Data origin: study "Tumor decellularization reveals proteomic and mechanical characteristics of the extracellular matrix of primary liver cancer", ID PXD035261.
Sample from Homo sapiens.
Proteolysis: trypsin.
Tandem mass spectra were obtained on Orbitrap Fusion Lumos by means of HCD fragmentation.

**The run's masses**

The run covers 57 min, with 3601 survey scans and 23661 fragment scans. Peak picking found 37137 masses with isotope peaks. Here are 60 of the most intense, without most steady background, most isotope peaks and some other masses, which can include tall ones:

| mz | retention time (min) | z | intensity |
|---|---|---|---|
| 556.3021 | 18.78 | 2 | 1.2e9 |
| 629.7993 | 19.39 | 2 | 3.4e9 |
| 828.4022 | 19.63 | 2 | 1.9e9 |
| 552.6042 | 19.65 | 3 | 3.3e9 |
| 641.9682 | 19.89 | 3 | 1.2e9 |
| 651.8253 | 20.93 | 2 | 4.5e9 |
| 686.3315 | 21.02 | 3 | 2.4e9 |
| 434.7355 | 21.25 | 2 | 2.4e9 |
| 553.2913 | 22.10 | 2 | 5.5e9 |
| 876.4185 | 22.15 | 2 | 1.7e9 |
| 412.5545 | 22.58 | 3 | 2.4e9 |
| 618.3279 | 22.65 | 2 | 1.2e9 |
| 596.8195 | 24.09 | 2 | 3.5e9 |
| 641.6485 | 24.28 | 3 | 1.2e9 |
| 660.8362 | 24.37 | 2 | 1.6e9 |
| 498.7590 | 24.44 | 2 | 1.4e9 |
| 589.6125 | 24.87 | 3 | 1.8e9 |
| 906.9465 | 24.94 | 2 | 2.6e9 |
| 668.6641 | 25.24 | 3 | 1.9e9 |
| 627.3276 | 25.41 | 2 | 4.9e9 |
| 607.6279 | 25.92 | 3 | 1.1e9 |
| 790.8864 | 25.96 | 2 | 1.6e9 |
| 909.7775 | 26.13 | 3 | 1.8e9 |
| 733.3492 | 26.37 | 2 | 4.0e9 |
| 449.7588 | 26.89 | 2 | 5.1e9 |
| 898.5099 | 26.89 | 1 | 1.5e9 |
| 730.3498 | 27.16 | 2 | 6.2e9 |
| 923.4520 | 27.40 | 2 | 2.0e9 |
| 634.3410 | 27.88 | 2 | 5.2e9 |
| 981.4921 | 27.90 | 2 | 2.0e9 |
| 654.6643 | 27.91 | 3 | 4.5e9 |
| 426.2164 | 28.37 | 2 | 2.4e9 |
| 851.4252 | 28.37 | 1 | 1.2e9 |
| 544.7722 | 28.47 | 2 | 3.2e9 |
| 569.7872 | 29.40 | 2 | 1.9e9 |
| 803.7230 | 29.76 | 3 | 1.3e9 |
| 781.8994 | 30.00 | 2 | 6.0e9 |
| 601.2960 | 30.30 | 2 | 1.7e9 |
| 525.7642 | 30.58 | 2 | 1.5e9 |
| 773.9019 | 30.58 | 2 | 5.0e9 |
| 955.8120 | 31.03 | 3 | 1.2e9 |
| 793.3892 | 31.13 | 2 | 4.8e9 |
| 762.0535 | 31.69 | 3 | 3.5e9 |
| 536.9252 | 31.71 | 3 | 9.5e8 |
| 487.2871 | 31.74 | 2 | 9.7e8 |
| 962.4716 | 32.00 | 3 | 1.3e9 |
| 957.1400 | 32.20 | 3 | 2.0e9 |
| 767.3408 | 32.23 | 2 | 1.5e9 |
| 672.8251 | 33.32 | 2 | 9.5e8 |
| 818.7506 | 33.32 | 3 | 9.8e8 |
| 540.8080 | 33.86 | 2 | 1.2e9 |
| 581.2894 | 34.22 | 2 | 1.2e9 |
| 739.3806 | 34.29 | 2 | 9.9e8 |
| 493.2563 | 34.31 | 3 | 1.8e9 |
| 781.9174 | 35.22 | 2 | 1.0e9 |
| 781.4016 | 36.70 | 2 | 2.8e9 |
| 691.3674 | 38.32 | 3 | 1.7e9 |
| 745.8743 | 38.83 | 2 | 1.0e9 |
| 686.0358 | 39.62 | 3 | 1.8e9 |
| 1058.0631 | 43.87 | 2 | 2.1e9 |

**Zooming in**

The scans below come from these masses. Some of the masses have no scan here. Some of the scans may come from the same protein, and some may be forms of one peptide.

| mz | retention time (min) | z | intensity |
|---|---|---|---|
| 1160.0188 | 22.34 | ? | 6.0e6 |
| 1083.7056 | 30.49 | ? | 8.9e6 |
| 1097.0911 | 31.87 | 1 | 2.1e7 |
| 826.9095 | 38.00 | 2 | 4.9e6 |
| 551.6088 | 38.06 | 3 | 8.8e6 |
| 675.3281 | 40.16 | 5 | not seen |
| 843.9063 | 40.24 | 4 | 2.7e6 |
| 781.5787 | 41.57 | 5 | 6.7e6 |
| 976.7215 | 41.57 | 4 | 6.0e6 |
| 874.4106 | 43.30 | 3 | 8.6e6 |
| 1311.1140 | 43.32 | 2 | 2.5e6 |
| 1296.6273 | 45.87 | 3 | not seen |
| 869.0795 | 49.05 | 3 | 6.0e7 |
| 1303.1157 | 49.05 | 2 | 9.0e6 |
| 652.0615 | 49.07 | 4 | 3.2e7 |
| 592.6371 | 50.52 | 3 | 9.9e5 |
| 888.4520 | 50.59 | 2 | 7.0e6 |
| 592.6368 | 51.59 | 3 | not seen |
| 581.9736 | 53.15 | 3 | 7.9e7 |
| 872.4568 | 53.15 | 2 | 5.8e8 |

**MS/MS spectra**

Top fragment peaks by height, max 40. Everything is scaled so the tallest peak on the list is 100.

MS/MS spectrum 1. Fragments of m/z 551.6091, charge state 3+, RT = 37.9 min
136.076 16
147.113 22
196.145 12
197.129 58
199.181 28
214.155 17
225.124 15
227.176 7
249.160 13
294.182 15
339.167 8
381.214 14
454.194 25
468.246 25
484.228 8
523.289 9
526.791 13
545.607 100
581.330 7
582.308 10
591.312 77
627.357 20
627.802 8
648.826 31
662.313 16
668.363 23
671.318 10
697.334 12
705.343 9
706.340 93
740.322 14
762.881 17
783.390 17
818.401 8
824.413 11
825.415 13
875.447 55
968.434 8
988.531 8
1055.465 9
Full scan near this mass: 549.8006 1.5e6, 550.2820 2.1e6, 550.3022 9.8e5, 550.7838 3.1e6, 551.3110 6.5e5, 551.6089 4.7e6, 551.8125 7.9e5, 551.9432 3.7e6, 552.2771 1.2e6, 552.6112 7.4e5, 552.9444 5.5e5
Interpreted peaks: 147.113 y1 +K, 294.182 y2 +F, 381.214 y3 +S, 468.246 y4 +S, 581.330 y5 +L, 668.363 y6 +S, 783.390 y7 +D, 526.791 y9^2 +RI, 591.312 y10^2 +E, 648.826 y11^2 +D, 706.340 y12^2 +D, 762.881 y13^2 +L, 582.308 y10-H2O^2, 697.334 y12-H2O^2, 225.124 b2-NH3, 339.167 b3-H2O, 454.194 b4-H2O, 740.322 b6-NH3, 968.434 b8-NH3, 484.228 b8-H2O^2, 1055.465 b9-NH3, 627.802 b11-H2O^2, 671.318 b12-H2O^2, 214.155 a2, 545.607 precursor-H2O^3
Possible identities:
  QLDDERIDSLSSFK (0.99)
Source protein: Collagen alpha-2(VI) chain (COL6A2, P12110)

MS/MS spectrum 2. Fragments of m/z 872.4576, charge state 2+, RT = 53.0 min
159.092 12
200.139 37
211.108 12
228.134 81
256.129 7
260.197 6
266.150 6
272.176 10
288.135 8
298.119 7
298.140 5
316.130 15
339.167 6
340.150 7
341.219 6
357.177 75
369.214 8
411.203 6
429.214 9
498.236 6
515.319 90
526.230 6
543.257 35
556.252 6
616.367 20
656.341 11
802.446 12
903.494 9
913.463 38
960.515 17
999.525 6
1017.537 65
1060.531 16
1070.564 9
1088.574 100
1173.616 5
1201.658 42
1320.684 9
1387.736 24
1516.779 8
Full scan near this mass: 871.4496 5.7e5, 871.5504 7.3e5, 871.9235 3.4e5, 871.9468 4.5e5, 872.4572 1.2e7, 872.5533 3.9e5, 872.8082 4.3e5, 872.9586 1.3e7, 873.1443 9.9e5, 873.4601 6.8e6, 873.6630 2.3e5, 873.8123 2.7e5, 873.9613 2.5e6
Interpreted peaks: 260.197 y2 +LK, 515.319 y5 +PSA, 616.367 y6 +T, 802.446 y7 +W, 903.494 y8 +T, 960.515 y9 +G, 1017.537 y10 +G, 1088.574 y11 +A, 1201.658 y12 +I, 1387.736 y13 +W, 1516.779 y14 +E, 228.134 b2 +NL, 357.177 b3 +E, 543.257 b4 +W, 656.341 b5 +I, 999.525 y10-H2O, 1070.564 y11-H2O, 211.108 b2-NH3, 339.167 b3-H2O, 340.150 b3-NH3, 526.230 b4-NH3, 200.139 a2, 256.129 PSA internal, 288.135 TW internal, 298.119 EW-H2O internal, 316.130 EW internal, 369.214 PSAL internal, 411.203 LEW-H2O internal, 429.214 LEW internal, 159.092 immonium W
Possible identities:
  NLEWIAGGTWTPSALK (0.99)
Source protein: Collagen alpha-2(VI) chain (COL6A2, P12110)

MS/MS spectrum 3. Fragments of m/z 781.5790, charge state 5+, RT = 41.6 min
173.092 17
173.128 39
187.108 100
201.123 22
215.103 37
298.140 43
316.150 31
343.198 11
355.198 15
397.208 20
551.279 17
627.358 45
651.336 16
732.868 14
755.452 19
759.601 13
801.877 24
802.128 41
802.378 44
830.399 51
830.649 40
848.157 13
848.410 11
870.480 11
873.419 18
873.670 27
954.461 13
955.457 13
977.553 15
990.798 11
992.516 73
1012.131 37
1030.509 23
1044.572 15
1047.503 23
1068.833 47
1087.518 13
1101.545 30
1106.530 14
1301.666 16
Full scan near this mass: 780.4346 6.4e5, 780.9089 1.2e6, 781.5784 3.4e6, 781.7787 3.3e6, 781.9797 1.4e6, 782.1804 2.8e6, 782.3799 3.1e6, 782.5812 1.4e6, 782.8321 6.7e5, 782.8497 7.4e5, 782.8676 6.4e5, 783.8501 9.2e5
Interpreted peaks: 627.358 y5, 755.452 y6 +K, 1030.509 y8 +C(cam)D, 1101.545 y9 +A, 551.279 y9^2, 1301.666 y11 +SI, 651.336 y11^2, 732.868 y12^2 +Y, 954.461 y16^2, 1087.518 y18^2 +HE, 1068.833 y27^3, 1106.530 y28^3 +I, 215.103 b2 +DV, 316.150 b3 +T, 801.877 b15^2, 1012.131 b27^3, 298.140 b3-H2O, 397.208 b4-H2O, 187.108 a2, 173.092 TA internal, 173.128 VT-CO internal, 201.123 VT internal, 343.198 TAIG internal, 802.378 b15^2 isotope
Possible identities:
  DVTVTAIGIGDM(ox)FHEKHESENLYSIAC(cam)DKPQQVR (0.90)
Source protein: Collagen alpha-2(VI) chain (COL6A2, P12110)

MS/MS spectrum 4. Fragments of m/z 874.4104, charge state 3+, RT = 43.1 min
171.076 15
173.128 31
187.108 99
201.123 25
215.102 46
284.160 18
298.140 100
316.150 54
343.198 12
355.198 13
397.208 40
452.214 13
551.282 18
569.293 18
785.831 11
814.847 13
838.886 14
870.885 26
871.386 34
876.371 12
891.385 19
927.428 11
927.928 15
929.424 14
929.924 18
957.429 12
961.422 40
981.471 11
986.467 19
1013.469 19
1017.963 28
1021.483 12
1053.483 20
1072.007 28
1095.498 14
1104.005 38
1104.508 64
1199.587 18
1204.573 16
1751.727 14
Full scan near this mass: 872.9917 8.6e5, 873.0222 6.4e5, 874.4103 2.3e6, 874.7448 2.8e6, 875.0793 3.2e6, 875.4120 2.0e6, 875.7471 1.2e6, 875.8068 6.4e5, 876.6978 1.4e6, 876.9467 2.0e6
Interpreted peaks: 891.385 y7, 1751.727 y14, 876.371 y14^2, 961.422 y16^2 +GI, 1017.963 y17^2 +I, 1053.483 y18^2 +A, 1104.005 y19^2 +T, 215.102 b2 +DV, 316.150 b3 +T, 929.424 y16-CH4SO^2, 1021.483 y18-CH4SO^2, 1072.007 y19-CH4SO^2, 1095.498 y19-NH3^2, 298.140 b3-H2O, 397.208 b4-H2O, 569.293 b6-H2O, 187.108 a2, 173.128 VT-CO internal, 201.123 VT internal, 343.198 TAIG internal, 929.924 y16-CH4SO^2 isotope, 1104.508 y19^2 isotope
Possible identities:
  DVTVTAIGIGDM(ox)FHEKHESENLY (0.85)
Source protein: Collagen alpha-2(VI) chain (COL6A2, P12110)

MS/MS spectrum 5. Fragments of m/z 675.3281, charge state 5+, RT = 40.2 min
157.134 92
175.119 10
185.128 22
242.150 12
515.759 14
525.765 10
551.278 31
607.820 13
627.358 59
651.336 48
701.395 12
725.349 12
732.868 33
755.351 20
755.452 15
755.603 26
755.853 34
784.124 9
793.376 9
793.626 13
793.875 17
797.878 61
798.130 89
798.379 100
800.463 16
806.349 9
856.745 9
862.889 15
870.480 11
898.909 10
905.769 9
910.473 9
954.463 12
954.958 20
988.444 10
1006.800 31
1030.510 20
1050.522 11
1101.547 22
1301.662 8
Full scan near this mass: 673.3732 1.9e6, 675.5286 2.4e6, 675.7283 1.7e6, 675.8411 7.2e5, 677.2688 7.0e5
Compared with scan 3, this peptide measures about 531.25 Da lighter. The peaks in common include that scan's y6, y8, y9, y9^2, y11, y11^2, y12^2 and y16^2.
Interpreted peaks: 175.119 y1 +R, 627.358 y5, 755.452 y6 +K, 870.480 y7 +D, 1030.510 y8 +C(cam), 515.759 y8^2, 1101.547 y9 +A, 551.278 y9^2, 607.820 y10^2 +I, 1301.662 y11 +S, 651.336 y11^2, 732.868 y12^2 +Y, 954.463 y16^2, 725.349 y18^3 +HE, 856.745 y21^3 +HEK, 905.769 y22^3 +F, 1006.800 y25^3 +GDM, 185.128 b2 +AI, 242.150 b3 +G, 954.958 b17^2, 157.134 a2
Possible identities:
  AIGIGDMFHEKHESENLYSIAC(cam)DKPQQVR (0.99)
Source protein: Collagen alpha-2(VI) chain (COL6A2, P12110)

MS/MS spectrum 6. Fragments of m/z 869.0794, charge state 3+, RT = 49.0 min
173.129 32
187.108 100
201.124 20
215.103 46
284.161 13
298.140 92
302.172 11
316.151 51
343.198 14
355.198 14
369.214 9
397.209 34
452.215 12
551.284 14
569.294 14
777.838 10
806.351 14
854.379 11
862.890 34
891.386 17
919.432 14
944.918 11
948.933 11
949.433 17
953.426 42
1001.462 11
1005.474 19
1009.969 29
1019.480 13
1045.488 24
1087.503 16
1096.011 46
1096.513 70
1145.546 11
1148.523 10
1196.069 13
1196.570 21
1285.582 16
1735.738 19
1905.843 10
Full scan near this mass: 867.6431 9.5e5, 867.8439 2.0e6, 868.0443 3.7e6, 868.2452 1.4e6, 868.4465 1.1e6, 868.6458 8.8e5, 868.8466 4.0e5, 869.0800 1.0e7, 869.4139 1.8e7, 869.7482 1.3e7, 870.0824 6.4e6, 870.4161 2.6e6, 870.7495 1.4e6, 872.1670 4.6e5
Against scan 4, the neutral mass is about 15.99 Da lighter. Recurring here: that scan's b2, b3 and y7. Shifted by that mass, divided by the ion's charge: that scan's y14 to 1735.738, y16^2 to 953.426, y17^2 to 1009.969, y18^2 to 1045.488, y19^2 to 1096.011.
Interpreted peaks: 891.386 y7, 1019.480 y8 +K, 1148.523 y9 +E, 1285.582 y10 +H, 1735.738 y14, 1905.843 y16 +GI, 953.426 y16^2, 1009.969 y17^2 +I, 1045.488 y18^2 +A, 1096.011 y19^2 +T, 1145.546 y20^2 +V, 1196.069 y21^2 +T, 215.103 b2 +DV, 316.151 b3 +T, 1001.462 y8-H2O, 944.918 y16-NH3^2, 1087.503 y19-NH3^2, 298.140 b3-H2O, 397.209 b4-H2O, 569.294 b6-H2O, 187.108 a2, 173.129 VT-CO internal, 201.124 VT internal, 284.161 TVT-H2O internal, 302.172 TVT internal, 343.198 TAIG internal, 1096.513 y19^2 isotope, 1196.570 y21^2 isotope
Possible identities:
  DVTVTAIGIGDMFHEKHESENLY (0.99)
Source protein: Collagen alpha-2(VI) chain (COL6A2, P12110)

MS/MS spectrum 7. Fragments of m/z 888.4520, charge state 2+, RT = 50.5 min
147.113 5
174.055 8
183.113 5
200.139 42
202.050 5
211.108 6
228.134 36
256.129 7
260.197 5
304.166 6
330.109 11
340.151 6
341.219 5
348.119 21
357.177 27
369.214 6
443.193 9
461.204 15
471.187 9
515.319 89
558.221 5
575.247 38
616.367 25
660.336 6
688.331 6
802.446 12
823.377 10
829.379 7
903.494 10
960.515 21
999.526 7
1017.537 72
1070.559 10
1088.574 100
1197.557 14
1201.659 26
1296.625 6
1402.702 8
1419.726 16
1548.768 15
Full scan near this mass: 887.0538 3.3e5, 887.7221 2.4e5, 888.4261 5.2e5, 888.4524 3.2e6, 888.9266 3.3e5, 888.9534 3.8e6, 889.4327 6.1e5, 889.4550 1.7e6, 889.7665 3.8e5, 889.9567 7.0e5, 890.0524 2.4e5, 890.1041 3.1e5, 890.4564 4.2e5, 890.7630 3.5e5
Relative to scan 2, this peptide measures about 31.99 Da heavier. Recurring here: scan 2's y5, y6, y7, y8, y9, y10, y11 and y12. Moved by the same mass: that scan's b4 to 575.247, b5 to 688.331, y13 to 1419.726, y14 to 1548.768.
Interpreted peaks: 147.113 y1 +K, 260.197 y2 +L, 515.319 y5 +PSA, 616.367 y6 +T, 802.446 y7 +W, 903.494 y8 +T, 960.515 y9 +G, 1017.537 y10 +G, 1088.574 y11 +A, 1201.659 y12 +I, 1419.726 y13 +W(diox), 1548.768 y14 +E, 228.134 b2 +NL, 357.177 b3 +E, 575.247 b4 +W(diox), 688.331 b5 +I, 999.526 y10-H2O, 1070.559 y11-H2O, 1402.702 y13-NH3, 211.108 b2-NH3, 340.151 b3-NH3, 558.221 b4-NH3, 200.139 a2, 660.336 a5, 256.129 PSA internal, 330.109 EW(diox)-H2O internal, 348.119 EW(diox) internal, 369.214 PSAL internal, 443.193 LEW(diox)-H2O internal, 461.204 LEW(diox) internal
Possible identities:
  NLEW(diox)IAGGTWTPSALK (0.90)
Source protein: Collagen alpha-2(VI) chain (COL6A2, P12110)

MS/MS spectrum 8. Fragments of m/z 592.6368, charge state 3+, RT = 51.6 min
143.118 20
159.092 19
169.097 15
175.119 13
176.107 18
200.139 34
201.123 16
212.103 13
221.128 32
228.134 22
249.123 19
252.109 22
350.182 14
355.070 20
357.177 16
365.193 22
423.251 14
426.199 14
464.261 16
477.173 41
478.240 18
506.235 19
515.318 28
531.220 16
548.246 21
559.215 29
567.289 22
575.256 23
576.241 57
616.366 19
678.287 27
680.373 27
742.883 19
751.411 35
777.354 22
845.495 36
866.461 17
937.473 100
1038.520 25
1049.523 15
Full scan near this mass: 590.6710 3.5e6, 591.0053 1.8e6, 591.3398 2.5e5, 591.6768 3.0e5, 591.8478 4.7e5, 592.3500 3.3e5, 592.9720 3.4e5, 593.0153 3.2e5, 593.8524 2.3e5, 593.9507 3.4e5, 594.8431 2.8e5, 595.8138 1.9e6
Interpreted peaks: 515.318 y5, 616.366 y6 +T, 1049.523 y10, 228.134 b2 +NL, 357.177 b3 +E, 201.123 y4-NH3^2, 200.139 a2, 159.092 immonium W
Possible identities:
  NLEWIAGGTW(diox)TPSALK (0.30)
  NLEW(diox)IAGGTWTPSALK (0.05)
Source protein: Collagen alpha-2(VI) chain (COL6A2, P12110), if the peptide is right

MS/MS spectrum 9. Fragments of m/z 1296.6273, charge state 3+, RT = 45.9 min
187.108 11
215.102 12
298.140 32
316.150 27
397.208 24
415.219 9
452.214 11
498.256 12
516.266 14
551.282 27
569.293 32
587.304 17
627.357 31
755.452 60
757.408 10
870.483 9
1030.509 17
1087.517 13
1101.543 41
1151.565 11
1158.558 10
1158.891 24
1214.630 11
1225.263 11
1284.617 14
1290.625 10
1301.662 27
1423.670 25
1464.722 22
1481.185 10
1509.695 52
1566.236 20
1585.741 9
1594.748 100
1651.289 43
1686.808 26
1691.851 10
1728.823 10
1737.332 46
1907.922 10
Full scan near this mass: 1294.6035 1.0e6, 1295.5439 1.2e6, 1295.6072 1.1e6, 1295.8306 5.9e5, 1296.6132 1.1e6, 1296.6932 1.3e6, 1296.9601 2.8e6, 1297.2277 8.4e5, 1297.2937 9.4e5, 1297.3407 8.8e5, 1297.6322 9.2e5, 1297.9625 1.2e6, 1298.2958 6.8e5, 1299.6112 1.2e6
Compared with scan 3, this peptide measures about 16.00 Da lighter. Shared peaks include scan 3's b3, y5, y6, y8, y9, y9^2, y11 and y18^2.
Interpreted peaks: 627.357 y5, 755.452 y6 +K, 1030.509 y8 +C(cam)D, 1101.543 y9 +A, 551.282 y9^2, 1214.630 y10 +I, 1301.662 y11 +S, 1464.722 y12 +Y, 1691.851 y14 +NL, 1907.922 y16 +SE, 1087.517 y18^2 +HE, 1151.565 y19^2 +K, 1284.617 y21^2 +HE, 1423.670 y23^2 +MF, 1481.185 y24^2 +D, 1566.236 y26^2 +IG, 1594.748 y27^2 +G, 1651.289 y28^2 +I, 1686.808 y29^2 +A, 1737.332 y30^2 +T, 1225.263 y32^3 +TV, 215.102 b2 +DV, 316.150 b3 +T, 415.219 b4 +V, 516.266 b5 +T, 587.304 b6 +A, 757.408 b8 +IG, 1509.695 b27^2, 1585.741 y27-H2O^2, 1728.823 y30-NH3^2, 298.140 b3-H2O, 397.208 b4-H2O, 498.256 b5-H2O, 569.293 b6-H2O, 187.108 a2, 1290.625 precursor-H2O^3
Possible identities:
  DVTVTAIGIGDMFHEKHESENLYSIAC(cam)DKPQQVR (0.99)
Source protein: Collagen alpha-2(VI) chain (COL6A2, P12110)

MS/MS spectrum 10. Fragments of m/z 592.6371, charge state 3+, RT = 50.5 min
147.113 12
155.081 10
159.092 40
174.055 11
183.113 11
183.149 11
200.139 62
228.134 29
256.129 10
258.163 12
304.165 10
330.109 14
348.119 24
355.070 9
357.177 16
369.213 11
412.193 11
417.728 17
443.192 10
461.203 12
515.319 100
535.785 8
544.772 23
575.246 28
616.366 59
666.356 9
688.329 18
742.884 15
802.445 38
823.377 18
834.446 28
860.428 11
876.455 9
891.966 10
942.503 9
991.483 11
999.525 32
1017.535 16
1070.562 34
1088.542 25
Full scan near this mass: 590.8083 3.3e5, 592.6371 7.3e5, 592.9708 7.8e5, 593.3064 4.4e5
Same neutral mass as scan 7, in a different charge state and at about the same time. Recurring here: scan 7's b3, b4, b5, y1, y5, y6, y7 and y10.
Interpreted peaks: 147.113 y1 +K, 515.319 y5, 258.163 y5^2, 616.366 y6 +T, 802.445 y7 +W, 1017.535 y10 +GGT, 228.134 b2 +NL, 357.177 b3 +E, 575.246 b4 +W(diox), 688.329 b5 +I, 942.503 y9-H2O, 999.525 y10-H2O, 1070.562 y11-H2O, 535.785 y11-H2O^2, 200.139 a2, 256.129 PSA internal, 330.109 EW(diox)-H2O internal, 348.119 EW(diox) internal, 369.213 PSAL internal, 443.192 LEW(diox)-H2O internal, 461.203 LEW(diox) internal, 159.092 immonium W
Possible identities:
  NLEW(diox)IAGGTWTPSALK (0.90)
Source protein: Collagen alpha-2(VI) chain (COL6A2, P12110)

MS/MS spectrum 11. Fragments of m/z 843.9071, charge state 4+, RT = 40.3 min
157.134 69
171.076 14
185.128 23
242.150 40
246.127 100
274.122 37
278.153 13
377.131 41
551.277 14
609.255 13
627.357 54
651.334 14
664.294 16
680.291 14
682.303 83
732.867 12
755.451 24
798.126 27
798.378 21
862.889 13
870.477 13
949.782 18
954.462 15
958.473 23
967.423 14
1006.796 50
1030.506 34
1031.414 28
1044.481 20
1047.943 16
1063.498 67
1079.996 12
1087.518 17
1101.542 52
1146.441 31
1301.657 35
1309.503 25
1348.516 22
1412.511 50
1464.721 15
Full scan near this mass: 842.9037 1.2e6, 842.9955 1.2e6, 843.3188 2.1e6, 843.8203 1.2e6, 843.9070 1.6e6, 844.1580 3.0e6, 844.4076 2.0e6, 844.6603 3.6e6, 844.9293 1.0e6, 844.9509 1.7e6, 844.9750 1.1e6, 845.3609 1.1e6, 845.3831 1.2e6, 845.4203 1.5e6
Same neutral mass as scan 5, in a different charge state and at about the same time. Shared peaks include scan 5's y8, y9, y9^2, y11, y11^2, y12^2, y16^2 and y25^3.
Interpreted peaks: 627.357 y5, 755.451 y6 +K, 870.477 y7 +D, 1030.506 y8 +C(cam), 1101.542 y9 +A, 551.277 y9^2, 1301.657 y11 +SI, 651.334 y11^2, 1464.721 y12 +Y, 732.867 y12^2, 954.462 y16^2, 1087.518 y18^2 +HE, 1006.796 y25^3, 1044.481 y26^3 +I, 1063.498 y27^3 +G, 185.128 b2 +AI, 242.150 b3 +G, 1079.996 b19^2, 157.134 a2
Possible identities:
  AIGIGDMFHEKHESENLYSIAC(cam)DKPQQVR (0.90)
Source protein: Collagen alpha-2(VI) chain (COL6A2, P12110)

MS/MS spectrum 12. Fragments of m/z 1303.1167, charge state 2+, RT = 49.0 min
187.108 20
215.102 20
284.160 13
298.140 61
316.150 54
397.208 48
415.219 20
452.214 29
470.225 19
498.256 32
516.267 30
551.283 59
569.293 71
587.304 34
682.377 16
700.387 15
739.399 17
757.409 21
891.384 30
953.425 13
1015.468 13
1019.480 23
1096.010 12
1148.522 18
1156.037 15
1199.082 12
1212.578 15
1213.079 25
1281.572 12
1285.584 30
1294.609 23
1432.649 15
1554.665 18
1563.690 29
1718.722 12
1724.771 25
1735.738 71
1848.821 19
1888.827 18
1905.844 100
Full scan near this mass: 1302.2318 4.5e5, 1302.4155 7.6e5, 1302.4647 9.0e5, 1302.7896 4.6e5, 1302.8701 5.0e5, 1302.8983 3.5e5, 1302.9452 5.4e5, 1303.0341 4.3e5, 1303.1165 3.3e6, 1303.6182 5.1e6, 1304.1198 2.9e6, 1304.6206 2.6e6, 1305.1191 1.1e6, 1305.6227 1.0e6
Same neutral mass as scan 6, at another charge and at about the same time. The peaks in common include that scan's y7, y8, y9, y10, y14, y16, y16^2 and y19^2.
Interpreted peaks: 891.384 y7, 1019.480 y8 +K, 1148.522 y9 +E, 1285.584 y10 +H, 1432.649 y11 +F, 1563.690 y12 +M, 1735.738 y14 +GD, 1848.821 y15 +I, 1905.844 y16 +G, 953.425 y16^2, 1096.010 y19^2 +TAI, 215.102 b2 +DV, 316.150 b3 +T, 415.219 b4 +V, 516.267 b5 +T, 587.304 b6 +A, 700.387 b7 +I, 757.409 b8 +G, 1156.037 b21^2, 1212.578 b22^2 +L, 1718.722 y14-NH3, 1888.827 y16-NH3, 298.140 b3-H2O, 397.208 b4-H2O, 498.256 b5-H2O, 569.293 b6-H2O, 682.377 b7-H2O, 739.399 b8-H2O, 187.108 a2, 1294.609 precursor-NH3^2, 1213.079 b22^2 isotope
Possible identities:
  DVTVTAIGIGDMFHEKHESENLY (0.99)
Source protein: Collagen alpha-2(VI) chain (COL6A2, P12110)

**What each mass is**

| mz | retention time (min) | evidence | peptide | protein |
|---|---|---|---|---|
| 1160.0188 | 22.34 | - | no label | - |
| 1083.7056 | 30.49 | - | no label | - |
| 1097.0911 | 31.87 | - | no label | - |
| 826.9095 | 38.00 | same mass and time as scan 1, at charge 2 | QLDDERIDSLSSFK | COL6A2 |
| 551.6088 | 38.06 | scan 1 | QLDDERIDSLSSFK | COL6A2 |
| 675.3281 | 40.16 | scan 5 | AIGIGDMFHEKHESENLYSIAC(cam)DKPQQVR | COL6A2 |
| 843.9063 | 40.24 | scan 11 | AIGIGDMFHEKHESENLYSIAC(cam)DKPQQVR | COL6A2 |
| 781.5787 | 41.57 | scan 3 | DVTVTAIGIGDM(ox)FHEKHESENLYSIAC(cam)DKPQQVR | COL6A2 |
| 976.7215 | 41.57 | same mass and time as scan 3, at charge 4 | DVTVTAIGIGDM(ox)FHEKHESENLYSIAC(cam)DKPQQVR | COL6A2 |
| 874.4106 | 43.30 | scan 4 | DVTVTAIGIGDM(ox)FHEKHESENLY | COL6A2 |
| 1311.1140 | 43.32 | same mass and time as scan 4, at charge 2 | DVTVTAIGIGDM(ox)FHEKHESENLY | COL6A2 |
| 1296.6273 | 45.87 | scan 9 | DVTVTAIGIGDMFHEKHESENLYSIAC(cam)DKPQQVR | COL6A2 |
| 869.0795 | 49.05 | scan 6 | DVTVTAIGIGDMFHEKHESENLY | COL6A2 |
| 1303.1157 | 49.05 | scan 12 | DVTVTAIGIGDMFHEKHESENLY | COL6A2 |
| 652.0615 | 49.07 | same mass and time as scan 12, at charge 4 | DVTVTAIGIGDMFHEKHESENLY | COL6A2 |
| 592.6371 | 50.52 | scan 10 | NLEW(diox)IAGGTWTPSALK | COL6A2 |
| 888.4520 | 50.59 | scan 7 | NLEW(diox)IAGGTWTPSALK | COL6A2 |
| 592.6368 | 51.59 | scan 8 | NLEWIAGGTW(diox)TPSALK (only a guess) | COL6A2, if the peptide is right |
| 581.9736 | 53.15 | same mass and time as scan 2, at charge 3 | NLEWIAGGTWTPSALK | COL6A2 |
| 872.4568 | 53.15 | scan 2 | NLEWIAGGTWTPSALK | COL6A2 |

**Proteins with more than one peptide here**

- Scans 1, 2, 3, 4, 5, 6, 7, 9, 10, 11 and 12: 5 peptides of Collagen alpha-2(VI) chain (COL6A2, P12110). These scans cover residues 675-688, 693-708 and 751-784 of its 1019 residues. Scan 8 may belong here too.